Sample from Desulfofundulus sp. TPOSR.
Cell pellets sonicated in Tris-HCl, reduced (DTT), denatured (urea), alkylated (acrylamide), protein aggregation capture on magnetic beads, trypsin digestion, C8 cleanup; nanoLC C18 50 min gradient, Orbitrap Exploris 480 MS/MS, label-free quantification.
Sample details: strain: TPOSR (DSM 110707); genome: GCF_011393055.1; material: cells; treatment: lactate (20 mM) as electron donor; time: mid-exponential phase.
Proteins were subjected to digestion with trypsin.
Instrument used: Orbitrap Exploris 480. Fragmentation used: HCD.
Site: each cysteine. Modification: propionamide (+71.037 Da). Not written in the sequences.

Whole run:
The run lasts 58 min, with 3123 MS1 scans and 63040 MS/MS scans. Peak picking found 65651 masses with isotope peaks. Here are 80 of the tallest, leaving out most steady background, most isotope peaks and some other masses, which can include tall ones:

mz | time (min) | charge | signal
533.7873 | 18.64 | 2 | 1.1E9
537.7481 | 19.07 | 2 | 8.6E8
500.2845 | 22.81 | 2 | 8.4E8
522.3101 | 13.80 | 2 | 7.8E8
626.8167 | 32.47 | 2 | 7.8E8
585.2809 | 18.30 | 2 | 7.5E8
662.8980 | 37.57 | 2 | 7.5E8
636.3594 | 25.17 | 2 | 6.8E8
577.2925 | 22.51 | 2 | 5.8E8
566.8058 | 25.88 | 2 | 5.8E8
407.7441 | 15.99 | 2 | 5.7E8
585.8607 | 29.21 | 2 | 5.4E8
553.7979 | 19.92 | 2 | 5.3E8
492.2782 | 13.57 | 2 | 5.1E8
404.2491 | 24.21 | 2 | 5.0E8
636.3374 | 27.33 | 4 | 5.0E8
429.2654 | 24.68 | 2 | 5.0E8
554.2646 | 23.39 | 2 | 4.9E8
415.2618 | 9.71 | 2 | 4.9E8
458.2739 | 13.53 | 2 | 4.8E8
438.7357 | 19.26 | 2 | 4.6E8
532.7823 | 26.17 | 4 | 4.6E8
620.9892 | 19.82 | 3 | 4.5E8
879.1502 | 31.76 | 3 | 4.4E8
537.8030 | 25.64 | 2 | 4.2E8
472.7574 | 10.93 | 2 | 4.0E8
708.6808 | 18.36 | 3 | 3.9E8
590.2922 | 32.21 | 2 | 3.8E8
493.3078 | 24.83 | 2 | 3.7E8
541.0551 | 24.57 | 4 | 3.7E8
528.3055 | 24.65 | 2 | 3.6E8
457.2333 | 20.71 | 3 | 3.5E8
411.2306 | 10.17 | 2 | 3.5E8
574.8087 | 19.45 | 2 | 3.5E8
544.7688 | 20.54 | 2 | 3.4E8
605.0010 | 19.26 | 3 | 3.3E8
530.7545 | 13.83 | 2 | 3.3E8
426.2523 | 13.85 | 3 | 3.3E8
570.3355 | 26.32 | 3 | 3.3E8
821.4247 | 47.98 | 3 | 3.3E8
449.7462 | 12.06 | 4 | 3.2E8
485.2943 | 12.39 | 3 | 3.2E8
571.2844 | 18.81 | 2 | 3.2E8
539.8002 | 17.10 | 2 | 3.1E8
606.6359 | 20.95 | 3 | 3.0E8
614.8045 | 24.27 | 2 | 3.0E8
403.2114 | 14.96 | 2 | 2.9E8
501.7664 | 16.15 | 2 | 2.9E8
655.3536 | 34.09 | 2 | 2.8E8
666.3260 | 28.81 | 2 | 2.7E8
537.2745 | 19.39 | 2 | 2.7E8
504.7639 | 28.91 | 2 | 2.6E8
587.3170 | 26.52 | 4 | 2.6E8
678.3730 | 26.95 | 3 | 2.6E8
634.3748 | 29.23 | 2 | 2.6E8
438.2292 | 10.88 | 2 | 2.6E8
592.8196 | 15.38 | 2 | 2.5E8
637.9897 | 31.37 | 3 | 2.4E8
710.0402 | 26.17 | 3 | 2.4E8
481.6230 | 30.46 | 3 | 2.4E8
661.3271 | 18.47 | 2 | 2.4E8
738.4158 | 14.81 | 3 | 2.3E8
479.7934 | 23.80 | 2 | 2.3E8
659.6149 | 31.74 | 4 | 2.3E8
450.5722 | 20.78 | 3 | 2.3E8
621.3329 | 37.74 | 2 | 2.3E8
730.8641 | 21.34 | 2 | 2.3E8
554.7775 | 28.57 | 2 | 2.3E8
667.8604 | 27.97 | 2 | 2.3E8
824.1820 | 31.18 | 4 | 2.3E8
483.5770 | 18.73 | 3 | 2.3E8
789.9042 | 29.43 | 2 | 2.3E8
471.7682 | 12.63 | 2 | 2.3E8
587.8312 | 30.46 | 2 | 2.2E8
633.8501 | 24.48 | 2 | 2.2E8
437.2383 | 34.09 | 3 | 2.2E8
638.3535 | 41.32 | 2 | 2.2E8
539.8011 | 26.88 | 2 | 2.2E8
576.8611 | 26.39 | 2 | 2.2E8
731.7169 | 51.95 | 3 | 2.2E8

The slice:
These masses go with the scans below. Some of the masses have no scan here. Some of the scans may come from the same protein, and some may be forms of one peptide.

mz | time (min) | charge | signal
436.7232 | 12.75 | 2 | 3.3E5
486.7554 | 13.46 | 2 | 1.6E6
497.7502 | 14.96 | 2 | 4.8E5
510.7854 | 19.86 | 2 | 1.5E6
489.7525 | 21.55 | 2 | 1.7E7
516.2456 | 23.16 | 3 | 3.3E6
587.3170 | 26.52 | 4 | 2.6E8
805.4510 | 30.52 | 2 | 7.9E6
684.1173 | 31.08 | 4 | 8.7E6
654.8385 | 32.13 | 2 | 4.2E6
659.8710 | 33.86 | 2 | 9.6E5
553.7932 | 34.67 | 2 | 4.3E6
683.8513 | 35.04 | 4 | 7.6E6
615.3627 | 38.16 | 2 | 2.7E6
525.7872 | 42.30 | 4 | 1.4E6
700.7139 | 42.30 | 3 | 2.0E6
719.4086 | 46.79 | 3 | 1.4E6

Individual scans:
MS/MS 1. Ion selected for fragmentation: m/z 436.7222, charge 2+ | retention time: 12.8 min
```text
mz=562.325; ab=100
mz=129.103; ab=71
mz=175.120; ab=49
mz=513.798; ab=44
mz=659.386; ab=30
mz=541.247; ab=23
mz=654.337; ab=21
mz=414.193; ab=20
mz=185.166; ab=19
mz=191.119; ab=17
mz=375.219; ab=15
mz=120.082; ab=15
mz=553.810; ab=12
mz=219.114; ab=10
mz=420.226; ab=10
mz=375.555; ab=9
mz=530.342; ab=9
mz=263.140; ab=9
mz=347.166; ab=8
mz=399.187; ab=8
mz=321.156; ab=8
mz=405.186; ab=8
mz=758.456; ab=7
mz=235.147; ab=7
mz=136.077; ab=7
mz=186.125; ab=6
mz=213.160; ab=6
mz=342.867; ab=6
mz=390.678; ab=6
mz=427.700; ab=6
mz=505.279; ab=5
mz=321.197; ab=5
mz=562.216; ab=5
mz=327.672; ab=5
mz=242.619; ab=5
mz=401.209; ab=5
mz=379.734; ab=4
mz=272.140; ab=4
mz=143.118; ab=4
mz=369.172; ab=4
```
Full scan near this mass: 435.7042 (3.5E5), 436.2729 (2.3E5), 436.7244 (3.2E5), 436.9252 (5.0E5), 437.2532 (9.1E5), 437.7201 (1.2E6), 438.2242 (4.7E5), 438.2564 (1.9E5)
ID: AFLGHGDR, probability 0.90
From: Stage II sporulation protein E (SpoIIE) (SAMN02745219_02960, A0A1M6KRX7, Desulfofundulus thermosubterraneus)
Interpreted peaks:
```text
mz=562.325; ab=100; assignment=?
mz=129.103; ab=71; assignment=?
mz=175.120; ab=49; assignment=y1
mz=513.798; ab=44; assignment=?
mz=659.386; ab=30; assignment=?
mz=541.247; ab=23; assignment=y5
mz=654.337; ab=21; assignment=y6
mz=414.193; ab=20; assignment=?
mz=185.166; ab=19; assignment=?
mz=191.119; ab=17; assignment=a2
mz=375.219; ab=15; assignment=?
mz=120.082; ab=15; assignment=imm. F
mz=553.810; ab=12; assignment=?
mz=219.114; ab=10; assignment=b2
mz=420.226; ab=10; assignment=?
mz=375.555; ab=9; assignment=?
mz=530.342; ab=9; assignment=?
mz=263.140; ab=9; assignment=?
mz=347.166; ab=8; assignment=y3
mz=399.187; ab=8; assignment=?
mz=321.156; ab=8; assignment=?
mz=405.186; ab=8; assignment=?
mz=758.456; ab=7; assignment=?
mz=235.147; ab=7; assignment=?
mz=136.077; ab=7; assignment=?
mz=186.125; ab=6; assignment=?
mz=213.160; ab=6; assignment=?
mz=342.867; ab=6; assignment=?
mz=390.678; ab=6; assignment=?
mz=427.700; ab=6; assignment=?
mz=505.279; ab=5; assignment=?
mz=321.197; ab=5; assignment=?
mz=562.216; ab=5; assignment=?
mz=327.672; ab=5; assignment=y6^2
mz=242.619; ab=5; assignment=y4^2
mz=401.209; ab=5; assignment=y7^2
mz=379.734; ab=4; assignment=?
mz=272.140; ab=4; assignment=y2-H2O
mz=143.118; ab=4; assignment=?
mz=369.172; ab=4; assignment=?
```

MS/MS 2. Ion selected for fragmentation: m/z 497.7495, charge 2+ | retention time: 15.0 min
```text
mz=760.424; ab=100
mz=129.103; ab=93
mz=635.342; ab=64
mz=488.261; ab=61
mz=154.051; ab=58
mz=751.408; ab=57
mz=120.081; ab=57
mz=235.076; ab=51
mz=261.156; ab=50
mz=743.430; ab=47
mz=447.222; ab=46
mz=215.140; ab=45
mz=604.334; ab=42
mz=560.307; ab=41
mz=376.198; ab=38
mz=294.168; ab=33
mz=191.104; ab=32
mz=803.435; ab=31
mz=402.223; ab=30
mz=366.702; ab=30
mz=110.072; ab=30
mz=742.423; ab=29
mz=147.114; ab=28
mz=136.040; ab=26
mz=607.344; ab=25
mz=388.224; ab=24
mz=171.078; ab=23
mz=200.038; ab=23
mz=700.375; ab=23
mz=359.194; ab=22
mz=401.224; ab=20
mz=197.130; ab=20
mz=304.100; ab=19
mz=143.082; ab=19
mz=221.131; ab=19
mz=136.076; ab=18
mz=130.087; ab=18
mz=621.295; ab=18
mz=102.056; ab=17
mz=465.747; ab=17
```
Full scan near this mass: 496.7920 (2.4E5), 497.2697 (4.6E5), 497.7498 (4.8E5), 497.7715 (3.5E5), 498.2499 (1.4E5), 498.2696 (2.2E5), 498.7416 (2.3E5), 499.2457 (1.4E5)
ID: SM(ox)SLLADNK, probability 0.99
From: Large ribosomal subunit protein uL23 (rplW, A0A1M6G810, Desulfofundulus thermosubterraneus)
Interpreted peaks:
```text
mz=760.424; ab=100; assignment=y7
mz=129.103; ab=93; assignment=y1-H2O
mz=635.342; ab=64; assignment=?
mz=488.261; ab=61; assignment=?
mz=154.051; ab=58; assignment=?
mz=751.408; ab=57; assignment=?
mz=120.081; ab=57; assignment=?
mz=235.076; ab=51; assignment=b2
mz=261.156; ab=50; assignment=y2
mz=743.430; ab=47; assignment=?
mz=447.222; ab=46; assignment=y4
mz=215.140; ab=45; assignment=?
mz=604.334; ab=42; assignment=?
mz=560.307; ab=41; assignment=y5
mz=376.198; ab=38; assignment=?
mz=294.168; ab=33; assignment=?
mz=191.104; ab=32; assignment=?
mz=803.435; ab=31; assignment=?
mz=402.223; ab=30; assignment=?
mz=366.702; ab=30; assignment=?
mz=110.072; ab=30; assignment=?
mz=742.423; ab=29; assignment=?
mz=147.114; ab=28; assignment=y1
mz=136.040; ab=26; assignment=?
mz=607.344; ab=25; assignment=?
mz=388.224; ab=24; assignment=?
mz=171.078; ab=23; assignment=b2-CH4SO
mz=200.038; ab=23; assignment=?
mz=700.375; ab=23; assignment=?
mz=359.194; ab=22; assignment=?
mz=401.224; ab=20; assignment=?
mz=197.130; ab=20; assignment=?
mz=304.100; ab=19; assignment=b3-H2O
mz=143.082; ab=19; assignment=?
mz=221.131; ab=19; assignment=?
mz=136.076; ab=18; assignment=?
mz=130.087; ab=18; assignment=y1-NH3
mz=621.295; ab=18; assignment=?
mz=102.056; ab=17; assignment=?
mz=465.747; ab=17; assignment=precursor-CH4SO^2
```

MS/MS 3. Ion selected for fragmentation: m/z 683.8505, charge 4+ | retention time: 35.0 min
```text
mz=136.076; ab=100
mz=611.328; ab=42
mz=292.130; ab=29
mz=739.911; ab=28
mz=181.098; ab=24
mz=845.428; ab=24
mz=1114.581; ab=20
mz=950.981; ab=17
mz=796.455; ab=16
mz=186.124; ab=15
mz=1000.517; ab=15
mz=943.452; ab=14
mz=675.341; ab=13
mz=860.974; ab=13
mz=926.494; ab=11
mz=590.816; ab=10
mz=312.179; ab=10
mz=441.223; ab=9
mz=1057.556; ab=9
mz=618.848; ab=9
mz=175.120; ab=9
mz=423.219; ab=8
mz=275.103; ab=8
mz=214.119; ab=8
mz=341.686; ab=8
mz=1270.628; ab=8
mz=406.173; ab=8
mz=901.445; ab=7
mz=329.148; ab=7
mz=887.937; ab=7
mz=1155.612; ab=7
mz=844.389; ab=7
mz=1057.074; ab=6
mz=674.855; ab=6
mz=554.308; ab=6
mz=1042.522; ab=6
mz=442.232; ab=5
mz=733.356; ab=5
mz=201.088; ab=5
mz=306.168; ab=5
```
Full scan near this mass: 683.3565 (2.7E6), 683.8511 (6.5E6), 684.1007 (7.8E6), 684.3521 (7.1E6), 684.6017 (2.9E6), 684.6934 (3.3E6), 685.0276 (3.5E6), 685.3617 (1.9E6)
ID: YQNVDLVVVRENTEDLYAGIEHR, probability 0.99
From: Isocitrate dehydrogenase (NAD+) (SAMN02745219_02406, A0A1M6ISS6, Desulfofundulus thermosubterraneus)
Interpreted peaks:
```text
mz=136.076; ab=100; assignment=imm. Y
mz=611.328; ab=42; assignment=y5
mz=292.130; ab=29; assignment=b2
mz=739.911; ab=28; assignment=?
mz=181.098; ab=24; assignment=?
mz=845.428; ab=24; assignment=y7
mz=1114.581; ab=20; assignment=y19^2
mz=950.981; ab=17; assignment=y16^2
mz=796.455; ab=16; assignment=?
mz=186.124; ab=15; assignment=internal-NV-CO
mz=1000.517; ab=15; assignment=y17^2
mz=943.452; ab=14; assignment=?
mz=675.341; ab=13; assignment=?
mz=860.974; ab=13; assignment=?
mz=926.494; ab=11; assignment=?
mz=590.816; ab=10; assignment=?
mz=312.179; ab=10; assignment=y2
mz=441.223; ab=9; assignment=y3
mz=1057.556; ab=9; assignment=?
mz=618.848; ab=9; assignment=?
mz=175.120; ab=9; assignment=y1
mz=423.219; ab=8; assignment=y7^2
mz=275.103; ab=8; assignment=b2-NH3
mz=214.119; ab=8; assignment=internal-NV
mz=341.686; ab=8; assignment=y6^2
mz=1270.628; ab=8; assignment=b22-H2O^2
mz=406.173; ab=8; assignment=b3
mz=901.445; ab=7; assignment=y15^2
mz=329.148; ab=7; assignment=internal-NVD
mz=887.937; ab=7; assignment=b15^2
mz=1155.612; ab=7; assignment=?
mz=844.389; ab=7; assignment=?
mz=1057.074; ab=6; assignment=?
mz=674.855; ab=6; assignment=?
mz=554.308; ab=6; assignment=y4
mz=1042.522; ab=6; assignment=?
mz=442.232; ab=5; assignment=internal-NVDL
mz=733.356; ab=5; assignment=b6
mz=201.088; ab=5; assignment=?
mz=306.168; ab=5; assignment=y5^2
```

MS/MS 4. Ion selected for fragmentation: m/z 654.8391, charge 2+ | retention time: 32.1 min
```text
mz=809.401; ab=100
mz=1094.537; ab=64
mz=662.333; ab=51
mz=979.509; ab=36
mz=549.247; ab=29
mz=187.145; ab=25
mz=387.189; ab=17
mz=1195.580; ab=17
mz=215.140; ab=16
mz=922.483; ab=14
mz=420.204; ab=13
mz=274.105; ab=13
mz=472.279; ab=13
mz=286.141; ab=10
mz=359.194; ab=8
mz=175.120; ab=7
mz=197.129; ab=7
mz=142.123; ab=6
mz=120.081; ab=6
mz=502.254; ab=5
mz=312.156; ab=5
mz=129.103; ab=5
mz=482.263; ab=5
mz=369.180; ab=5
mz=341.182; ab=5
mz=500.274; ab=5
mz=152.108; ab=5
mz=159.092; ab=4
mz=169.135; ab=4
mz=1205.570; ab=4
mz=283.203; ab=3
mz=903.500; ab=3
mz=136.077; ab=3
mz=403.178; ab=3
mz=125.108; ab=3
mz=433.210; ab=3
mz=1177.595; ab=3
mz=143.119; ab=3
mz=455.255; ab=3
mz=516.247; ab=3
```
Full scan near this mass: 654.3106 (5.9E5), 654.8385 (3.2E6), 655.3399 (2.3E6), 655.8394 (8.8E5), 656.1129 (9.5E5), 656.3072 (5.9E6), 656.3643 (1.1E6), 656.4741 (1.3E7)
ID: LTDGLFLECAR, probability 0.99
From: Isocitrate dehydrogenase (NAD+) (SAMN02745219_02406, A0A1M6ISS6, Desulfofundulus thermosubterraneus)
Interpreted peaks:
```text
mz=809.401; ab=100; assignment=y6
mz=1094.537; ab=64; assignment=y9
mz=662.333; ab=51; assignment=y5
mz=979.509; ab=36; assignment=y8
mz=549.247; ab=29; assignment=y4
mz=187.145; ab=25; assignment=a2
mz=387.189; ab=17; assignment=b4
mz=1195.580; ab=17; assignment=y10
mz=215.140; ab=16; assignment=b2
mz=922.483; ab=14; assignment=y7
mz=420.204; ab=13; assignment=y3
mz=274.105; ab=13; assignment=internal-TDG
mz=472.279; ab=13; assignment=a5
mz=286.141; ab=10; assignment=internal-DGL
mz=359.194; ab=8; assignment=a4
mz=175.120; ab=7; assignment=y1
mz=197.129; ab=7; assignment=b2-H2O
mz=142.123; ab=6; assignment=?
mz=120.081; ab=6; assignment=imm. F
mz=502.254; ab=5; assignment=?
mz=312.156; ab=5; assignment=b3-H2O
mz=129.103; ab=5; assignment=?
mz=482.263; ab=5; assignment=b5-H2O
mz=369.180; ab=5; assignment=b4-H2O
mz=341.182; ab=5; assignment=?
mz=500.274; ab=5; assignment=b5
mz=152.108; ab=5; assignment=?
mz=159.092; ab=4; assignment=?
mz=169.135; ab=4; assignment=?
mz=1205.570; ab=4; assignment=?
mz=283.203; ab=3; assignment=?
mz=903.500; ab=3; assignment=?
mz=136.077; ab=3; assignment=?
mz=403.178; ab=3; assignment=y3-NH3
mz=125.108; ab=3; assignment=?
mz=433.210; ab=3; assignment=internal-DGLF
mz=1177.595; ab=3; assignment=?
mz=143.119; ab=3; assignment=?
mz=455.255; ab=3; assignment=?
mz=516.247; ab=3; assignment=?
```

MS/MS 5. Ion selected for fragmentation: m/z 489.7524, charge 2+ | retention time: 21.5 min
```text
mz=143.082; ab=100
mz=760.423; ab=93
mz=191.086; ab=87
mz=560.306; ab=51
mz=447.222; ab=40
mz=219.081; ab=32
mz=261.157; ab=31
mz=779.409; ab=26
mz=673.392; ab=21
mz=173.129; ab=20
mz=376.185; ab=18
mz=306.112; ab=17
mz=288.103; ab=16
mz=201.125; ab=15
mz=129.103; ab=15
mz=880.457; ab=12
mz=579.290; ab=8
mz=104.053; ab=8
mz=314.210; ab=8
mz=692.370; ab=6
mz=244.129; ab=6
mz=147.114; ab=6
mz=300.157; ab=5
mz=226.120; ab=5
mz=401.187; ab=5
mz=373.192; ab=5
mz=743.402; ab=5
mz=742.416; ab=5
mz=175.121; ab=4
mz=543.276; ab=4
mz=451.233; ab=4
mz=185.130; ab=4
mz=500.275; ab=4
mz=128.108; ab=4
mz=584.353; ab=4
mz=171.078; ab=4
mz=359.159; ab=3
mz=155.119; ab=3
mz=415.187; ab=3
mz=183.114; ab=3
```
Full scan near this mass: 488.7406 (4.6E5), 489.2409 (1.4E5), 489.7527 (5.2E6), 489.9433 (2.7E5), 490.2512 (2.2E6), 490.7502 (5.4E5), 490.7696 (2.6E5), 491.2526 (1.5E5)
Relative to scan 2, this peptide measures about 15.99 Da lighter. Recurring here: scan 2's y1, y2, y4, y5 and y7. Shifted by that mass: that scan's b2 to 219.081.
ID: SMSLLADNK, probability 0.99
From: Large ribosomal subunit protein uL23 (rplW, A0A1M6G810, Desulfofundulus thermosubterraneus)
Interpreted peaks:
```text
mz=143.082; ab=100; assignment=?
mz=760.423; ab=93; assignment=y7
mz=191.086; ab=87; assignment=a2
mz=560.306; ab=51; assignment=y5
mz=447.222; ab=40; assignment=y4
mz=219.081; ab=32; assignment=b2
mz=261.157; ab=31; assignment=y2
mz=779.409; ab=26; assignment=?
mz=673.392; ab=21; assignment=y6
mz=173.129; ab=20; assignment=internal-SL-CO
mz=376.185; ab=18; assignment=y3
mz=306.112; ab=17; assignment=b3
mz=288.103; ab=16; assignment=b3-H2O
mz=201.125; ab=15; assignment=internal-SL
mz=129.103; ab=15; assignment=y1-H2O
mz=880.457; ab=12; assignment=?
mz=579.290; ab=8; assignment=?
mz=104.053; ab=8; assignment=imm. M
mz=314.210; ab=8; assignment=internal-SLL
mz=692.370; ab=6; assignment=?
mz=244.129; ab=6; assignment=y2-NH3
mz=147.114; ab=6; assignment=y1
mz=300.157; ab=5; assignment=internal-LAD
mz=226.120; ab=5; assignment=?
mz=401.187; ab=5; assignment=b4-H2O
mz=373.192; ab=5; assignment=?
mz=743.402; ab=5; assignment=y7-NH3
mz=742.416; ab=5; assignment=y7-H2O
mz=175.121; ab=4; assignment=?
mz=543.276; ab=4; assignment=y5-NH3
mz=451.233; ab=4; assignment=?
mz=185.130; ab=4; assignment=internal-LA
mz=500.275; ab=4; assignment=?
mz=128.108; ab=4; assignment=?
mz=584.353; ab=4; assignment=?
mz=171.078; ab=4; assignment=?
mz=359.159; ab=3; assignment=y3-NH3
mz=155.119; ab=3; assignment=?
mz=415.187; ab=3; assignment=?
mz=183.114; ab=3; assignment=internal-SL-H2O
```

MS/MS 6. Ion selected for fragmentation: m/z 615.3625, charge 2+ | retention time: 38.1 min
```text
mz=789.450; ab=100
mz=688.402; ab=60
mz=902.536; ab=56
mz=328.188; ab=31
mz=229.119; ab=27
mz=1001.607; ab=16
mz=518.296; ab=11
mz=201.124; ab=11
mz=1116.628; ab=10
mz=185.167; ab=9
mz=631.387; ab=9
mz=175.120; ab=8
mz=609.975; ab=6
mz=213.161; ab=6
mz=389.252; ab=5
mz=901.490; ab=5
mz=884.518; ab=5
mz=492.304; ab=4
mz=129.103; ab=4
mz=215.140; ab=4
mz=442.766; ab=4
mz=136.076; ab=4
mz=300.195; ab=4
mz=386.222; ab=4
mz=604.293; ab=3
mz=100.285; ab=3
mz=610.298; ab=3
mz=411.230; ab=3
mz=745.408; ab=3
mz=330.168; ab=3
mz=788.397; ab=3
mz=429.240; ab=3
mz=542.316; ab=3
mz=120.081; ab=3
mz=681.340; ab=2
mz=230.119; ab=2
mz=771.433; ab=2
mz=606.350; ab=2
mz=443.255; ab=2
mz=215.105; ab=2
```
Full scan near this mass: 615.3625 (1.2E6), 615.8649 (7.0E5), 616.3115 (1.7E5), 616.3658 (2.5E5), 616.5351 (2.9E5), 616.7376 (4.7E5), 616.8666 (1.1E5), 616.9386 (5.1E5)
ID: LDVLTGLETIR, probability 0.99
From: Adenylosuccinate synthetase (purA, A0A1M6D4E7, Desulfofundulus thermosubterraneus)
Interpreted peaks:
```text
mz=789.450; ab=100; assignment=y7
mz=688.402; ab=60; assignment=y6
mz=902.536; ab=56; assignment=y8
mz=328.188; ab=31; assignment=b3
mz=229.119; ab=27; assignment=b2
mz=1001.607; ab=16; assignment=y9
mz=518.296; ab=11; assignment=y4
mz=201.124; ab=11; assignment=a2
mz=1116.628; ab=10; assignment=y10
mz=185.167; ab=9; assignment=internal-VL-CO
mz=631.387; ab=9; assignment=?
mz=175.120; ab=8; assignment=y1
mz=609.975; ab=6; assignment=?
mz=213.161; ab=6; assignment=internal-VL
mz=389.252; ab=5; assignment=y3
mz=901.490; ab=5; assignment=?
mz=884.518; ab=5; assignment=y8-H2O
mz=492.304; ab=4; assignment=y9-H2O^2
mz=129.103; ab=4; assignment=?
mz=215.140; ab=4; assignment=internal-LT
mz=442.766; ab=4; assignment=y8-H2O^2
mz=136.076; ab=4; assignment=?
mz=300.195; ab=4; assignment=a3
mz=386.222; ab=4; assignment=y7-H2O^2
mz=604.293; ab=3; assignment=?
mz=100.285; ab=3; assignment=?
mz=610.298; ab=3; assignment=?
mz=411.230; ab=3; assignment=?
mz=745.408; ab=3; assignment=?
mz=330.168; ab=3; assignment=?
mz=788.397; ab=3; assignment=?
mz=429.240; ab=3; assignment=internal-DVLT
mz=542.316; ab=3; assignment=b5
mz=120.081; ab=3; assignment=?
mz=681.340; ab=2; assignment=?
mz=230.119; ab=2; assignment=?
mz=771.433; ab=2; assignment=y7-H2O
mz=606.350; ab=2; assignment=precursor-H2O^2
mz=443.255; ab=2; assignment=y8-NH3^2
mz=215.105; ab=2; assignment=internal-DV
```

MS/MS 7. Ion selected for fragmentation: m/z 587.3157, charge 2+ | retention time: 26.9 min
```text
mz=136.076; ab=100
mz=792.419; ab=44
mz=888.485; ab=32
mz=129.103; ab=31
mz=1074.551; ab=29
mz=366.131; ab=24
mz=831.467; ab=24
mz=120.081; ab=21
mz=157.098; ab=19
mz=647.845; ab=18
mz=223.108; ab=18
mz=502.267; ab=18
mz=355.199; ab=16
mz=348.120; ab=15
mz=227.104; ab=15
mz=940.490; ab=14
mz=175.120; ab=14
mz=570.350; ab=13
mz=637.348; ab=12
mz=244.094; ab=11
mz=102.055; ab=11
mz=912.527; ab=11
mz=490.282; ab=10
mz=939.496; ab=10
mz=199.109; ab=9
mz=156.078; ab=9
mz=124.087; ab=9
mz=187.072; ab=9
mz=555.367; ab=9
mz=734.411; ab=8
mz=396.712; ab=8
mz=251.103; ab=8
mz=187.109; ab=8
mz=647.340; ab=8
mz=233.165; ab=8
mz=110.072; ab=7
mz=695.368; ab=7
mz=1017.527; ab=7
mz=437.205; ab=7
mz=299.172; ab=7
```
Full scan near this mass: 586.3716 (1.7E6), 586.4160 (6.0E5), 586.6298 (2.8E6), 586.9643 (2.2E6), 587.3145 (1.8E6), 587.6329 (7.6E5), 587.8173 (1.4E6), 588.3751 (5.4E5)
ID: VGEGPFPTELK, probability 0.99
From: Adenylosuccinate synthetase (purA, A0A1M6D4E7, Desulfofundulus thermosubterraneus)
Interpreted peaks:
```text
mz=136.076; ab=100; assignment=?
mz=792.419; ab=44; assignment=?
mz=888.485; ab=32; assignment=y8
mz=129.103; ab=31; assignment=a2
mz=1074.551; ab=29; assignment=y10
mz=366.131; ab=24; assignment=?
mz=831.467; ab=24; assignment=y7
mz=120.081; ab=21; assignment=imm. F
mz=157.098; ab=19; assignment=b2
mz=647.845; ab=18; assignment=?
mz=223.108; ab=18; assignment=?
mz=502.267; ab=18; assignment=?
mz=355.199; ab=16; assignment=?
mz=348.120; ab=15; assignment=?
mz=227.104; ab=15; assignment=?
mz=940.490; ab=14; assignment=?
mz=175.120; ab=14; assignment=?
mz=570.350; ab=13; assignment=?
mz=637.348; ab=12; assignment=?
mz=244.094; ab=11; assignment=internal-GEG
mz=102.055; ab=11; assignment=imm. E
mz=912.527; ab=11; assignment=?
mz=490.282; ab=10; assignment=?
mz=939.496; ab=10; assignment=?
mz=199.109; ab=9; assignment=?
mz=156.078; ab=9; assignment=?
mz=124.087; ab=9; assignment=?
mz=187.072; ab=9; assignment=?
mz=555.367; ab=9; assignment=?
mz=734.411; ab=8; assignment=y6
mz=396.712; ab=8; assignment=?
mz=251.103; ab=8; assignment=?
mz=187.109; ab=8; assignment=?
mz=647.340; ab=8; assignment=?
mz=233.165; ab=8; assignment=?
mz=110.072; ab=7; assignment=?
mz=695.368; ab=7; assignment=?
mz=1017.527; ab=7; assignment=y9
mz=437.205; ab=7; assignment=?
mz=299.172; ab=7; assignment=?
```

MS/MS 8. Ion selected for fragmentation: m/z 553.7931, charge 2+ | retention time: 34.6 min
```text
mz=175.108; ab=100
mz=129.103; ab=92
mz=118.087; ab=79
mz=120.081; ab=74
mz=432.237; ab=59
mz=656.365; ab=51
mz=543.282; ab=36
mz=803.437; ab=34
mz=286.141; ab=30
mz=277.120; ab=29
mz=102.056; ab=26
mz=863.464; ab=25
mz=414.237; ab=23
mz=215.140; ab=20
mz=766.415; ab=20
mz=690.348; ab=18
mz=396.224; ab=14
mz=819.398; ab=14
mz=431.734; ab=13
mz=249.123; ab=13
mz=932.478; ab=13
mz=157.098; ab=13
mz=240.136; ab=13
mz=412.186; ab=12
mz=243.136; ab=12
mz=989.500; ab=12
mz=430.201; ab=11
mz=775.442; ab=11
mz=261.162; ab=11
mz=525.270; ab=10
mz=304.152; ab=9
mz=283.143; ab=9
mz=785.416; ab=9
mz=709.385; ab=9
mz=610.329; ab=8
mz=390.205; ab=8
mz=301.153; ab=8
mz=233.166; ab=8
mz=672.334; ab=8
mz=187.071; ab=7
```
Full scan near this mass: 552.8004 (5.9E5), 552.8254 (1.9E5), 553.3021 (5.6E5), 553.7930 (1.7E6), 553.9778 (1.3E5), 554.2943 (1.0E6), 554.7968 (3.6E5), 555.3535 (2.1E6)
ID: GDKIELFEGV, probability 0.99
From: Large ribosomal subunit protein uL23 (rplW, A0A1M6G810, Desulfofundulus thermosubterraneus)
Interpreted peaks:
```text
mz=175.108; ab=100; assignment=y2
mz=129.103; ab=92; assignment=?
mz=118.087; ab=79; assignment=y1
mz=120.081; ab=74; assignment=imm. F
mz=432.237; ab=59; assignment=?
mz=656.365; ab=51; assignment=b6
mz=543.282; ab=36; assignment=b5
mz=803.437; ab=34; assignment=b7
mz=286.141; ab=30; assignment=y3-H2O
mz=277.120; ab=29; assignment=internal-FE
mz=102.056; ab=26; assignment=imm. E
mz=863.464; ab=25; assignment=?
mz=414.237; ab=23; assignment=b4
mz=215.140; ab=20; assignment=internal-IE-CO
mz=766.415; ab=20; assignment=?
mz=690.348; ab=18; assignment=?
mz=396.224; ab=14; assignment=b4-H2O
mz=819.398; ab=14; assignment=?
mz=431.734; ab=13; assignment=?
mz=249.123; ab=13; assignment=internal-FE-CO
mz=932.478; ab=13; assignment=b8
mz=157.098; ab=13; assignment=y2-H2O
mz=240.136; ab=13; assignment=?
mz=412.186; ab=12; assignment=?
mz=243.136; ab=12; assignment=internal-IE
mz=989.500; ab=12; assignment=b9
mz=430.201; ab=11; assignment=?
mz=775.442; ab=11; assignment=a7
mz=261.162; ab=11; assignment=internal-LF
mz=525.270; ab=10; assignment=b5-H2O
mz=304.152; ab=9; assignment=y3
mz=283.143; ab=9; assignment=b3-H2O
mz=785.416; ab=9; assignment=?
mz=709.385; ab=9; assignment=?
mz=610.329; ab=8; assignment=?
mz=390.205; ab=8; assignment=internal-ELF
mz=301.153; ab=8; assignment=b3
mz=233.166; ab=8; assignment=internal-LF-CO
mz=672.334; ab=8; assignment=?
mz=187.071; ab=7; assignment=internal-EG
```

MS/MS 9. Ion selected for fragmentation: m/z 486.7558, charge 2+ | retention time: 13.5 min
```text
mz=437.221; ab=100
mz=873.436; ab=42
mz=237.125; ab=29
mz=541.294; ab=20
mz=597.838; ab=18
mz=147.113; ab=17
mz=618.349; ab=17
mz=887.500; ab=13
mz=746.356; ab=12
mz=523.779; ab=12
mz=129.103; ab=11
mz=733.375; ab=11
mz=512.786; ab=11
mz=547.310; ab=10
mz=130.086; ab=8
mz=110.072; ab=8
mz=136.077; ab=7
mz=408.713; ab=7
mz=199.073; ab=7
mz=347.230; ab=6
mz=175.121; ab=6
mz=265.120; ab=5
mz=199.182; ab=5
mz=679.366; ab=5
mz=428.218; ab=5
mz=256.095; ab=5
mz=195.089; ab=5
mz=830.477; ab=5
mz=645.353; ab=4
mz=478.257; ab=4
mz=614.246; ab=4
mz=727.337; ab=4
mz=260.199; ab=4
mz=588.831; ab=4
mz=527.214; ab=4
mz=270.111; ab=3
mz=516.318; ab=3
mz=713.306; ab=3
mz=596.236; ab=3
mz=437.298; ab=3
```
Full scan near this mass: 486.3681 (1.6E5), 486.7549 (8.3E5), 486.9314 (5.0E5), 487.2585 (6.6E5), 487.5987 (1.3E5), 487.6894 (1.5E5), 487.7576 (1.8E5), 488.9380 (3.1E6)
ID: VGT(-h2o)DAAESIK, probability 0.85; or something unlisted, probability 0.15
From: Isocitrate dehydrogenase (NAD+) (SAMN02745219_02406, A0A1M6ISS6, Desulfofundulus thermosubterraneus)
Interpreted peaks:
```text
mz=437.221; ab=100; assignment=y9^2
mz=873.436; ab=42; assignment=y9
mz=237.125; ab=29; assignment=?
mz=541.294; ab=20; assignment=?
mz=597.838; ab=18; assignment=?
mz=147.113; ab=17; assignment=y1
mz=618.349; ab=17; assignment=y6
mz=887.500; ab=13; assignment=?
mz=746.356; ab=12; assignment=?
mz=523.779; ab=12; assignment=?
mz=129.103; ab=11; assignment=a2
mz=733.375; ab=11; assignment=y7
mz=512.786; ab=11; assignment=?
mz=547.310; ab=10; assignment=y5
mz=130.086; ab=8; assignment=y1-NH3
mz=110.072; ab=8; assignment=?
mz=136.077; ab=7; assignment=?
mz=408.713; ab=7; assignment=y8^2
mz=199.073; ab=7; assignment=internal-T(-h2o)D
mz=347.230; ab=6; assignment=y3
mz=175.121; ab=6; assignment=?
mz=265.120; ab=5; assignment=?
mz=199.182; ab=5; assignment=?
mz=679.366; ab=5; assignment=?
mz=428.218; ab=5; assignment=y9-H2O^2
mz=256.095; ab=5; assignment=internal-GT(-h2o)D
mz=195.089; ab=5; assignment=?
mz=830.477; ab=5; assignment=?
mz=645.353; ab=4; assignment=?
mz=478.257; ab=4; assignment=?
mz=614.246; ab=4; assignment=?
mz=727.337; ab=4; assignment=?
mz=260.199; ab=4; assignment=y2
mz=588.831; ab=4; assignment=?
mz=527.214; ab=4; assignment=?
mz=270.111; ab=3; assignment=internal-T(-h2o)DA
mz=516.318; ab=3; assignment=?
mz=713.306; ab=3; assignment=b8
mz=596.236; ab=3; assignment=?
mz=437.298; ab=3; assignment=?
```

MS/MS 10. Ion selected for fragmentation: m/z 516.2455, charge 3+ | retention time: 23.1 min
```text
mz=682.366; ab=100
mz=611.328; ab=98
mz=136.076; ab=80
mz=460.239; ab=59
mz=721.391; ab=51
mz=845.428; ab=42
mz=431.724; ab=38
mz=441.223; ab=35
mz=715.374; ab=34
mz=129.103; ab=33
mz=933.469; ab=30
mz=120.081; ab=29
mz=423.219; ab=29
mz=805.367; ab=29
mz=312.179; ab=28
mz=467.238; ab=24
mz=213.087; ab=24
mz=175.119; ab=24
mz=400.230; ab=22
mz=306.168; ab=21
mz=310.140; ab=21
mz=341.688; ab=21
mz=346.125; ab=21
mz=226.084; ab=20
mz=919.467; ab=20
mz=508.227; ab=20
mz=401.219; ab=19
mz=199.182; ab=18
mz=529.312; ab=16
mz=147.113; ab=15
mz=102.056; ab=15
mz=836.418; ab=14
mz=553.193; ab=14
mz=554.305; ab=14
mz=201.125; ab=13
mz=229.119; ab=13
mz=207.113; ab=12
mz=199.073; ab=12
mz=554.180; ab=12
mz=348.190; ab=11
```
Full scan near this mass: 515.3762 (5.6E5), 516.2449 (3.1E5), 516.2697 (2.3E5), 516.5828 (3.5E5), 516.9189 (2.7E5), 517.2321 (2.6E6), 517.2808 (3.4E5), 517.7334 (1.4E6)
Compared with scan 3, this peptide measures about 1185.66 Da lighter. Shared peaks include scan 3's y2, y3, y4, y5, y5^2, y6^2, y7 and y7^2.
ID: ENTEDLYAGIEHR, probability 0.99
From: Isocitrate dehydrogenase (NAD+) (SAMN02745219_02406, A0A1M6ISS6, Desulfofundulus thermosubterraneus)
Interpreted peaks:
```text
mz=682.366; ab=100; assignment=y6
mz=611.328; ab=98; assignment=y5
mz=136.076; ab=80; assignment=imm. Y
mz=460.239; ab=59; assignment=?
mz=721.391; ab=51; assignment=?
mz=845.428; ab=42; assignment=y7
mz=431.724; ab=38; assignment=?
mz=441.223; ab=35; assignment=y3
mz=715.374; ab=34; assignment=?
mz=129.103; ab=33; assignment=?
mz=933.469; ab=30; assignment=?
mz=120.081; ab=29; assignment=?
mz=423.219; ab=29; assignment=y7^2
mz=805.367; ab=29; assignment=?
mz=312.179; ab=28; assignment=y2
mz=467.238; ab=24; assignment=?
mz=213.087; ab=24; assignment=?
mz=175.119; ab=24; assignment=y1
mz=400.230; ab=22; assignment=?
mz=306.168; ab=21; assignment=y5^2
mz=310.140; ab=21; assignment=?
mz=341.688; ab=21; assignment=y6^2
mz=346.125; ab=21; assignment=internal-TED
mz=226.084; ab=20; assignment=b2-H2O
mz=919.467; ab=20; assignment=?
mz=508.227; ab=20; assignment=?
mz=401.219; ab=19; assignment=?
mz=199.182; ab=18; assignment=?
mz=529.312; ab=16; assignment=?
mz=147.113; ab=15; assignment=?
mz=102.056; ab=15; assignment=a1
mz=836.418; ab=14; assignment=?
mz=553.193; ab=14; assignment=?
mz=554.305; ab=14; assignment=y4
mz=201.125; ab=13; assignment=internal-DL-CO
mz=229.119; ab=13; assignment=internal-DL
mz=207.113; ab=12; assignment=?
mz=199.073; ab=12; assignment=?
mz=554.180; ab=12; assignment=?
mz=348.190; ab=11; assignment=?
```

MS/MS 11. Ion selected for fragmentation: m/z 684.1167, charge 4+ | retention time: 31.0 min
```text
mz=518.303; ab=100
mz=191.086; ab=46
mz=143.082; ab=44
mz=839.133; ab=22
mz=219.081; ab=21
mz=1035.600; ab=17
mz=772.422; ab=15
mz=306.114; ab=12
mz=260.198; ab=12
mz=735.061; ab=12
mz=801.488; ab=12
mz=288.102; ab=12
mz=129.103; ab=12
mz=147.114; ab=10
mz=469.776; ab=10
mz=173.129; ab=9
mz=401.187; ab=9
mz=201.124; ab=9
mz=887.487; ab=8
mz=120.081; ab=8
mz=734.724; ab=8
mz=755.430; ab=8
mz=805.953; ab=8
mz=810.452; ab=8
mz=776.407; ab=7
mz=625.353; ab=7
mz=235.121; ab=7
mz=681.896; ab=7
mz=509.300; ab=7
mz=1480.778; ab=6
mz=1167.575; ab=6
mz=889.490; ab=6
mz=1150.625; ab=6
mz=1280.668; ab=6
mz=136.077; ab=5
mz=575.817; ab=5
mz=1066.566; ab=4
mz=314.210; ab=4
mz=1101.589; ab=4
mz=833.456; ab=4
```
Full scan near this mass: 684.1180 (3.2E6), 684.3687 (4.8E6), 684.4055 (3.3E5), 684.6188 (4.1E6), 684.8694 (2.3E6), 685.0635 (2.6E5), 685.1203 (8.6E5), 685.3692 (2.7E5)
Against scan 5, the neutral mass is about 1754.95 Da heavier. The peaks in common include that scan's b2, b3 and y1.
ID: SMSLLADNKYTFIVDPHANKVEIK, probability 0.99
From: Large ribosomal subunit protein uL23 (rplW, A0A1M6G810, Desulfofundulus thermosubterraneus)
Interpreted peaks:
```text
mz=518.303; ab=100; assignment=y9^2
mz=191.086; ab=46; assignment=a2
mz=143.082; ab=44; assignment=?
mz=839.133; ab=22; assignment=y22^3
mz=219.081; ab=21; assignment=b2
mz=1035.600; ab=17; assignment=y9
mz=772.422; ab=15; assignment=y20^3
mz=306.114; ab=12; assignment=b3
mz=260.198; ab=12; assignment=y2
mz=735.061; ab=12; assignment=y19^3+i
mz=801.488; ab=12; assignment=y7
mz=288.102; ab=12; assignment=b3-H2O
mz=129.103; ab=12; assignment=y1-H2O
mz=147.114; ab=10; assignment=y1
mz=469.776; ab=10; assignment=y8^2
mz=173.129; ab=9; assignment=internal-SL-CO
mz=401.187; ab=9; assignment=b4-H2O
mz=201.124; ab=9; assignment=internal-SL
mz=887.487; ab=8; assignment=y15^2
mz=120.081; ab=8; assignment=imm. F
mz=734.724; ab=8; assignment=y19^3
mz=755.430; ab=8; assignment=y13^2
mz=805.953; ab=8; assignment=y14^2
mz=810.452; ab=8; assignment=?
mz=776.407; ab=7; assignment=?
mz=625.353; ab=7; assignment=y11^2
mz=235.121; ab=7; assignment=internal-PH
mz=681.896; ab=7; assignment=y12^2
mz=509.300; ab=7; assignment=y9-H2O^2
mz=1480.778; ab=6; assignment=?
mz=1167.575; ab=6; assignment=?
mz=889.490; ab=6; assignment=?
mz=1150.625; ab=6; assignment=y10
mz=1280.668; ab=6; assignment=?
mz=136.077; ab=5; assignment=imm. Y
mz=575.817; ab=5; assignment=y10^2
mz=1066.566; ab=4; assignment=?
mz=314.210; ab=4; assignment=internal-SLL
mz=1101.589; ab=4; assignment=y19^2
mz=833.456; ab=4; assignment=?
```

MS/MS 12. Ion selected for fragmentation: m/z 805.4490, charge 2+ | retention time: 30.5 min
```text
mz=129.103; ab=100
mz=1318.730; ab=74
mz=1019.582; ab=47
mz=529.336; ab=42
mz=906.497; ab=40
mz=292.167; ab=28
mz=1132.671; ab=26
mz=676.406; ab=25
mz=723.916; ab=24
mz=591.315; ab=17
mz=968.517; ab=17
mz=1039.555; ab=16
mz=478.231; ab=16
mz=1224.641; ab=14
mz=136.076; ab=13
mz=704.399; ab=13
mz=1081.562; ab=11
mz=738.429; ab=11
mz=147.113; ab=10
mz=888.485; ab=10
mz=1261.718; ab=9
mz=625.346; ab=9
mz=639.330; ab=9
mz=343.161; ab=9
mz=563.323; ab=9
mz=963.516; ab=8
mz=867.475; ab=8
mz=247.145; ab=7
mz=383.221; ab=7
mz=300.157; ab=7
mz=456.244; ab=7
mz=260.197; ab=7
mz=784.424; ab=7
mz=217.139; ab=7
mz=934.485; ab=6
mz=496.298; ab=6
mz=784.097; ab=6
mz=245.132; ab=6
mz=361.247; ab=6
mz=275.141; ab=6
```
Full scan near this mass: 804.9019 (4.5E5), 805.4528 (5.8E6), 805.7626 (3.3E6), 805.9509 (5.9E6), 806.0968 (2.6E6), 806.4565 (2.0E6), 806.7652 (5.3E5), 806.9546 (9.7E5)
ID: YKGEILTEFPATLK, probability 0.99
From: Adenylosuccinate synthetase (purA, A0A1M6D4E7, Desulfofundulus thermosubterraneus)
Interpreted peaks:
```text
mz=129.103; ab=100; assignment=y1-H2O
mz=1318.730; ab=74; assignment=y12
mz=1019.582; ab=47; assignment=y9
mz=529.336; ab=42; assignment=y5
mz=906.497; ab=40; assignment=y8
mz=292.167; ab=28; assignment=b2
mz=1132.671; ab=26; assignment=y10
mz=676.406; ab=25; assignment=y6
mz=723.916; ab=24; assignment=y13^2
mz=591.315; ab=17; assignment=b5
mz=968.517; ab=17; assignment=?
mz=1039.555; ab=16; assignment=?
mz=478.231; ab=16; assignment=b4
mz=1224.641; ab=14; assignment=?
mz=136.076; ab=13; assignment=imm. Y
mz=704.399; ab=13; assignment=b6
mz=1081.562; ab=11; assignment=b9
mz=738.429; ab=11; assignment=?
mz=147.113; ab=10; assignment=y1
mz=888.485; ab=10; assignment=y8-H2O
mz=1261.718; ab=9; assignment=y11
mz=625.346; ab=9; assignment=?
mz=639.330; ab=9; assignment=?
mz=343.161; ab=9; assignment=?
mz=563.323; ab=9; assignment=a5
mz=963.516; ab=8; assignment=?
mz=867.475; ab=8; assignment=?
mz=247.145; ab=7; assignment=?
mz=383.221; ab=7; assignment=?
mz=300.157; ab=7; assignment=internal-GEI
mz=456.244; ab=7; assignment=?
mz=260.197; ab=7; assignment=y2
mz=784.424; ab=7; assignment=?
mz=217.139; ab=7; assignment=?
mz=934.485; ab=6; assignment=b8
mz=496.298; ab=6; assignment=?
mz=784.097; ab=6; assignment=?
mz=245.132; ab=6; assignment=?
mz=361.247; ab=6; assignment=y3
mz=275.141; ab=6; assignment=b2-NH3
```
Apparently also in the isolation window: IM(ox)LHQPLGGVQGQATEIEIHAR (3+, m/z 805.43): y4 496.298, y5 625.346, b5 639.330, y6 738.429, y7 867.475, b9 963.516, y8 968.517, y9 1039.555, y11 1224.641

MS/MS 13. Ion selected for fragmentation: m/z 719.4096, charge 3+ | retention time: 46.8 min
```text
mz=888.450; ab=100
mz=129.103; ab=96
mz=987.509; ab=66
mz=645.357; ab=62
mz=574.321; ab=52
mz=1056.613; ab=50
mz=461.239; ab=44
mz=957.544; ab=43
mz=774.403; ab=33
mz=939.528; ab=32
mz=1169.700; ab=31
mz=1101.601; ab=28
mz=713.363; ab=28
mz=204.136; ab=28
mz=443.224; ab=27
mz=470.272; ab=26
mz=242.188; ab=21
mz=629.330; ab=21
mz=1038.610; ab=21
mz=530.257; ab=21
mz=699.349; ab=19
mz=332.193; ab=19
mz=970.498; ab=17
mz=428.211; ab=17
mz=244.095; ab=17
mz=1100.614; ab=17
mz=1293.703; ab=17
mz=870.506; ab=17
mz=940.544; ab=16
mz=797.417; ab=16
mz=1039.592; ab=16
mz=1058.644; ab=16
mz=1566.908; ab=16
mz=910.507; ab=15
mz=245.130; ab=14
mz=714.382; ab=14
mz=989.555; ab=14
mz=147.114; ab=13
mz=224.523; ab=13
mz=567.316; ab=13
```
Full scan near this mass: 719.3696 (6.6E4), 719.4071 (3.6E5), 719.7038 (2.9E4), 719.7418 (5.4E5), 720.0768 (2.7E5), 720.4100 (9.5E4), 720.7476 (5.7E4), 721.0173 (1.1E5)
ID: LKPFVADVSVIVNEAIEQGK, probability 0.99
From: Adenylosuccinate synthetase (purA, A0A1M6D4E7, Desulfofundulus thermosubterraneus)
Interpreted peaks:
```text
mz=888.450; ab=100; assignment=y8
mz=129.103; ab=96; assignment=y1-H2O
mz=987.509; ab=66; assignment=y9
mz=645.357; ab=62; assignment=y6
mz=574.321; ab=52; assignment=y5
mz=1056.613; ab=50; assignment=b10
mz=461.239; ab=44; assignment=y4
mz=957.544; ab=43; assignment=b9
mz=774.403; ab=33; assignment=y7
mz=939.528; ab=32; assignment=b9-H2O
mz=1169.700; ab=31; assignment=b11
mz=1101.601; ab=28; assignment=?
mz=713.363; ab=28; assignment=?
mz=204.136; ab=28; assignment=y2
mz=443.224; ab=27; assignment=y4-H2O
mz=470.272; ab=26; assignment=b9-H2O^2
mz=242.188; ab=21; assignment=b2
mz=629.330; ab=21; assignment=internal-PFVADV
mz=1038.610; ab=21; assignment=b10-H2O
mz=530.257; ab=21; assignment=?
mz=699.349; ab=19; assignment=?
mz=332.193; ab=19; assignment=y3
mz=970.498; ab=17; assignment=y9-NH3
mz=428.211; ab=17; assignment=?
mz=244.095; ab=17; assignment=internal-NE
mz=1100.614; ab=17; assignment=y10
mz=1293.703; ab=17; assignment=?
mz=870.506; ab=17; assignment=b8
mz=940.544; ab=16; assignment=?
mz=797.417; ab=16; assignment=?
mz=1039.592; ab=16; assignment=b10-NH3
mz=1058.644; ab=16; assignment=?
mz=1566.908; ab=16; assignment=?
mz=910.507; ab=15; assignment=?
mz=245.130; ab=14; assignment=internal-PF
mz=714.382; ab=14; assignment=?
mz=989.555; ab=14; assignment=?
mz=147.114; ab=13; assignment=y1
mz=224.523; ab=13; assignment=?
mz=567.316; ab=13; assignment=?
```

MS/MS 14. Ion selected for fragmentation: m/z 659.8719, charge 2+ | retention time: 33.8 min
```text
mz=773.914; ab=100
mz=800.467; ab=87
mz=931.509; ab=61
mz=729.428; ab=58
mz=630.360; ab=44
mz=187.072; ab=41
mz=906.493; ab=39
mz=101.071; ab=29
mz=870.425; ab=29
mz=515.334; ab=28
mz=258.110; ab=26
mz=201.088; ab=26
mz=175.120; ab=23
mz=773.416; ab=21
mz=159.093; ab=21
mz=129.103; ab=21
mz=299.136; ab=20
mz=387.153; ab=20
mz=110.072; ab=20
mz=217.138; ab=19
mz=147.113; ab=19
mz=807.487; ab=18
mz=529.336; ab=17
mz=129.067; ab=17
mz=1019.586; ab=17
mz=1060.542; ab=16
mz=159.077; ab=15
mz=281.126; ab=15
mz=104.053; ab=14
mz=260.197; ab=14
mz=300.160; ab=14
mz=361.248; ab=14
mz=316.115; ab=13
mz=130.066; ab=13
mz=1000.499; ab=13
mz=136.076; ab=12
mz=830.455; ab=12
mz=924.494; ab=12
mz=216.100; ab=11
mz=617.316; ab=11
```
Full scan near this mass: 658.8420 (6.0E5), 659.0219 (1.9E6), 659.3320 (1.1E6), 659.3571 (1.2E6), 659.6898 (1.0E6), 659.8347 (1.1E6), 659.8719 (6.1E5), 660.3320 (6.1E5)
Compared with scan 12, this peptide measures about 291.15 Da lighter. Shared peaks include that scan's y1, y2, y3, y5, y8 and y9. Shifted by that mass: that scan's b4 to 187.072 (b2 here), b5 to 300.160 (b3 here).
ID: GEILTEFPATLK, probability 0.99
From: Adenylosuccinate synthetase (purA, A0A1M6D4E7, Desulfofundulus thermosubterraneus)
Interpreted peaks:
```text
mz=773.914; ab=100; assignment=?
mz=800.467; ab=87; assignment=?
mz=931.509; ab=61; assignment=?
mz=729.428; ab=58; assignment=?
mz=630.360; ab=44; assignment=?
mz=187.072; ab=41; assignment=b2
mz=906.493; ab=39; assignment=y8
mz=101.071; ab=29; assignment=?
mz=870.425; ab=29; assignment=?
mz=515.334; ab=28; assignment=?
mz=258.110; ab=26; assignment=?
mz=201.088; ab=26; assignment=?
mz=175.120; ab=23; assignment=?
mz=773.416; ab=21; assignment=?
mz=159.093; ab=21; assignment=?
mz=129.103; ab=21; assignment=y1-H2O
mz=299.136; ab=20; assignment=?
mz=387.153; ab=20; assignment=?
mz=110.072; ab=20; assignment=?
mz=217.138; ab=19; assignment=?
mz=147.113; ab=19; assignment=y1
mz=807.487; ab=18; assignment=?
mz=529.336; ab=17; assignment=y5
mz=129.067; ab=17; assignment=?
mz=1019.586; ab=17; assignment=y9
mz=1060.542; ab=16; assignment=?
mz=159.077; ab=15; assignment=a2
mz=281.126; ab=15; assignment=?
mz=104.053; ab=14; assignment=?
mz=260.197; ab=14; assignment=y2
mz=300.160; ab=14; assignment=b3
mz=361.248; ab=14; assignment=y3
mz=316.115; ab=13; assignment=?
mz=130.066; ab=13; assignment=?
mz=1000.499; ab=13; assignment=?
mz=136.076; ab=12; assignment=?
mz=830.455; ab=12; assignment=?
mz=924.494; ab=12; assignment=?
mz=216.100; ab=11; assignment=?
mz=617.316; ab=11; assignment=?
```

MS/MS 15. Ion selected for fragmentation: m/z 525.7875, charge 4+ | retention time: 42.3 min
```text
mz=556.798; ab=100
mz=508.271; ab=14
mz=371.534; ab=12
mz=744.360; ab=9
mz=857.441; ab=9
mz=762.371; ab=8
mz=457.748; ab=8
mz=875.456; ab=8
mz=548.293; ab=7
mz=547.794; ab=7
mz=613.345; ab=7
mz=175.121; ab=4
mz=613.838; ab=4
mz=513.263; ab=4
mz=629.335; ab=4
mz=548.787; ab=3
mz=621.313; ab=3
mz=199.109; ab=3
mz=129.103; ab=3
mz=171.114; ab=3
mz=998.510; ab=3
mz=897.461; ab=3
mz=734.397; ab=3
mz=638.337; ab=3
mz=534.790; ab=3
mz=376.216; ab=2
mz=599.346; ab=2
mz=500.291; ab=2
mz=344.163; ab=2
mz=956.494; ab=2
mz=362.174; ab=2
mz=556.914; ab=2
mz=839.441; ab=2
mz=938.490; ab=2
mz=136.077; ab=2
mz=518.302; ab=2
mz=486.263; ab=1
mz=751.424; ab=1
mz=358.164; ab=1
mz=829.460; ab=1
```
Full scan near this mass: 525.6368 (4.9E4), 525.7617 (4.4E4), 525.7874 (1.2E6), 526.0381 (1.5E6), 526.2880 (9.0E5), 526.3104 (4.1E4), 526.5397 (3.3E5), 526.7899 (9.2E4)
ID: EFKLEDILPTYLSYGRR, probability 0.99
From: Adenylosuccinate synthetase (purA, A0A1M6D4E7, Desulfofundulus thermosubterraneus)
Interpreted peaks:
```text
mz=556.798; ab=100; assignment=y9^2
mz=508.271; ab=14; assignment=y8^2
mz=371.534; ab=12; assignment=y9^3
mz=744.360; ab=9; assignment=b6-H2O
mz=857.441; ab=9; assignment=b7-H2O
mz=762.371; ab=8; assignment=b6
mz=457.748; ab=8; assignment=y7^2
mz=875.456; ab=8; assignment=b7
mz=548.293; ab=7; assignment=y9-H2O^2+i
mz=547.794; ab=7; assignment=y9-H2O^2
mz=613.345; ab=7; assignment=y10^2
mz=175.121; ab=4; assignment=y1
mz=613.838; ab=4; assignment=?
mz=513.263; ab=4; assignment=?
mz=629.335; ab=4; assignment=b5-H2O
mz=548.787; ab=3; assignment=?
mz=621.313; ab=3; assignment=y5-NH3
mz=199.109; ab=3; assignment=internal-PT
mz=129.103; ab=3; assignment=?
mz=171.114; ab=3; assignment=internal-PT-CO
mz=998.510; ab=3; assignment=y8-NH3
mz=897.461; ab=3; assignment=y7-NH3
mz=734.397; ab=3; assignment=y6-NH3
mz=638.337; ab=3; assignment=y5
mz=534.790; ab=3; assignment=b9-NH3^2
mz=376.216; ab=2; assignment=y6^2
mz=599.346; ab=2; assignment=?
mz=500.291; ab=2; assignment=b4-H2O
mz=344.163; ab=2; assignment=internal-PTY-H2O
mz=956.494; ab=2; assignment=?
mz=362.174; ab=2; assignment=internal-PTY
mz=556.914; ab=2; assignment=?
mz=839.441; ab=2; assignment=?
mz=938.490; ab=2; assignment=?
mz=136.077; ab=2; assignment=imm. Y
mz=518.302; ab=2; assignment=b4
mz=486.263; ab=1; assignment=b8-NH3^2
mz=751.424; ab=1; assignment=y6
mz=358.164; ab=1; assignment=internal-LED
mz=829.460; ab=1; assignment=?
```

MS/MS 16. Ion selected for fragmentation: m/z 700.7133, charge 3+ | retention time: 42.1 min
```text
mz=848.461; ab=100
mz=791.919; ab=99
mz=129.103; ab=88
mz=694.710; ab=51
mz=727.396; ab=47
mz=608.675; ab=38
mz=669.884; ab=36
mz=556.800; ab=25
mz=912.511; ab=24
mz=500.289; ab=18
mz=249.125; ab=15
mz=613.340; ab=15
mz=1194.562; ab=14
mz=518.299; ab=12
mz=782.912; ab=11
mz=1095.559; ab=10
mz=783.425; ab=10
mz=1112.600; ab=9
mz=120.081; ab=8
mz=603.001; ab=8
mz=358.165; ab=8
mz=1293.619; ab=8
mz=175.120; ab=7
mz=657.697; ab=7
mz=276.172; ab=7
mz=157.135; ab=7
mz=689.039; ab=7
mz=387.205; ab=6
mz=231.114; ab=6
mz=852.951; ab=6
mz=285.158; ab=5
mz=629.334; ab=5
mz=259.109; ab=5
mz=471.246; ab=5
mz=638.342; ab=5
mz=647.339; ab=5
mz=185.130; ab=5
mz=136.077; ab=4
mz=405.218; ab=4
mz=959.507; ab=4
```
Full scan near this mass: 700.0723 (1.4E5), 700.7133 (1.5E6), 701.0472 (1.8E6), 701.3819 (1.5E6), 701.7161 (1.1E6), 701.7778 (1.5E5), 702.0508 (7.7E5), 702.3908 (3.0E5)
The same neutral mass as scan 15, at another charge and at about the same time. Shared peaks include that scan's b4, y1, y5, y9^2 and y10^2.
ID: EFKLEDILPTYLSYGRR, probability 0.99
From: Adenylosuccinate synthetase (purA, A0A1M6D4E7, Desulfofundulus thermosubterraneus)
Interpreted peaks:
```text
mz=848.461; ab=100; assignment=y14^2
mz=791.919; ab=99; assignment=y13^2
mz=129.103; ab=88; assignment=?
mz=694.710; ab=51; assignment=precursor-H2O^3
mz=727.396; ab=47; assignment=y12^2
mz=608.675; ab=38; assignment=y15^3
mz=669.884; ab=36; assignment=y11^2
mz=556.800; ab=25; assignment=y9^2
mz=912.511; ab=24; assignment=y15^2
mz=500.289; ab=18; assignment=b4-H2O
mz=249.125; ab=15; assignment=a2
mz=613.340; ab=15; assignment=y10^2
mz=1194.562; ab=14; assignment=?
mz=518.299; ab=12; assignment=b4
mz=782.912; ab=11; assignment=y13-H2O^2
mz=1095.559; ab=10; assignment=y9-NH3
mz=783.425; ab=10; assignment=?
mz=1112.600; ab=9; assignment=y9
mz=120.081; ab=8; assignment=imm. F
mz=603.001; ab=8; assignment=?
mz=358.165; ab=8; assignment=internal-LED
mz=1293.619; ab=8; assignment=?
mz=175.120; ab=7; assignment=y1
mz=657.697; ab=7; assignment=y16^3
mz=276.172; ab=7; assignment=internal-FK
mz=157.135; ab=7; assignment=?
mz=689.039; ab=7; assignment=?
mz=387.205; ab=6; assignment=b3-H2O
mz=231.114; ab=6; assignment=?
mz=852.951; ab=6; assignment=?
mz=285.158; ab=5; assignment=?
mz=629.334; ab=5; assignment=b5-H2O
mz=259.109; ab=5; assignment=b2-H2O
mz=471.246; ab=5; assignment=internal-LEDI
mz=638.342; ab=5; assignment=y5
mz=647.339; ab=5; assignment=b5
mz=185.130; ab=5; assignment=?
mz=136.077; ab=4; assignment=imm. Y
mz=405.218; ab=4; assignment=b3
mz=959.507; ab=4; assignment=?
```

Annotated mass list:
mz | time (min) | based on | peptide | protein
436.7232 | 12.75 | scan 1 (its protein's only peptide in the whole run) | AFLGHGDR | Stage II sporulation protein E (SpoIIE) (A0A1M6KRX7) (rests on one peptide)
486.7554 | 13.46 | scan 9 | VGT(-h2o)DAAESIK | Isocitrate dehydrogenase (NAD+) (A0A1M6ISS6)
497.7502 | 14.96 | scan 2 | SM(ox)SLLADNK | rplW
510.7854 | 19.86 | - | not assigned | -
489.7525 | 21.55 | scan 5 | SMSLLADNK | rplW
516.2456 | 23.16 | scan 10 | ENTEDLYAGIEHR | Isocitrate dehydrogenase (NAD+) (A0A1M6ISS6)
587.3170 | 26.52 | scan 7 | VGEGPFPTELK | purA
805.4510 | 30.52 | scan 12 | YKGEILTEFPATLK | purA
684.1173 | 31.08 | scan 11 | SMSLLADNKYTFIVDPHANKVEIK | rplW
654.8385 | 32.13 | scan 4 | LTDGLFLECAR | Isocitrate dehydrogenase (NAD+) (A0A1M6ISS6)
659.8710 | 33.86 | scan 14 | GEILTEFPATLK | purA
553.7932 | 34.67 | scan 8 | GDKIELFEGV | rplW
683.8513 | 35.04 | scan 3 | YQNVDLVVVRENTEDLYAGIEHR | Isocitrate dehydrogenase (NAD+) (A0A1M6ISS6)
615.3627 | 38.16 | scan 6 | LDVLTGLETIR | purA
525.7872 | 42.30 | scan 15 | EFKLEDILPTYLSYGRR | purA
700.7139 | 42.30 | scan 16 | EFKLEDILPTYLSYGRR | purA
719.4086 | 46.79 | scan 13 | LKPFVADVSVIVNEAIEQGK | purA

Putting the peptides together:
- Scans 2, 5, 8 and 11: 3 peptides of Large ribosomal subunit protein uL23 (rplW, A0A1M6G810, Desulfofundulus thermosubterraneus). These scans cover residues 17-40 and 86-95 of its 95 residues.
- Scans 3, 4, 9 and 10: 4 peptides of Isocitrate dehydrogenase (NAD+) (SAMN02745219_02406, A0A1M6ISS6, Desulfofundulus thermosubterraneus). These scans cover residues 108-140 and 177-187 of its 334 residues.
- Scans 6, 7, 12, 13, 14, 15 and 16: 6 peptides of Adenylosuccinate synthetase (purA, A0A1M6D4E7, Desulfofundulus thermosubterraneus). These scans cover residues 179-215, 272-282, 331-341 and 348-361 of its 427 residues.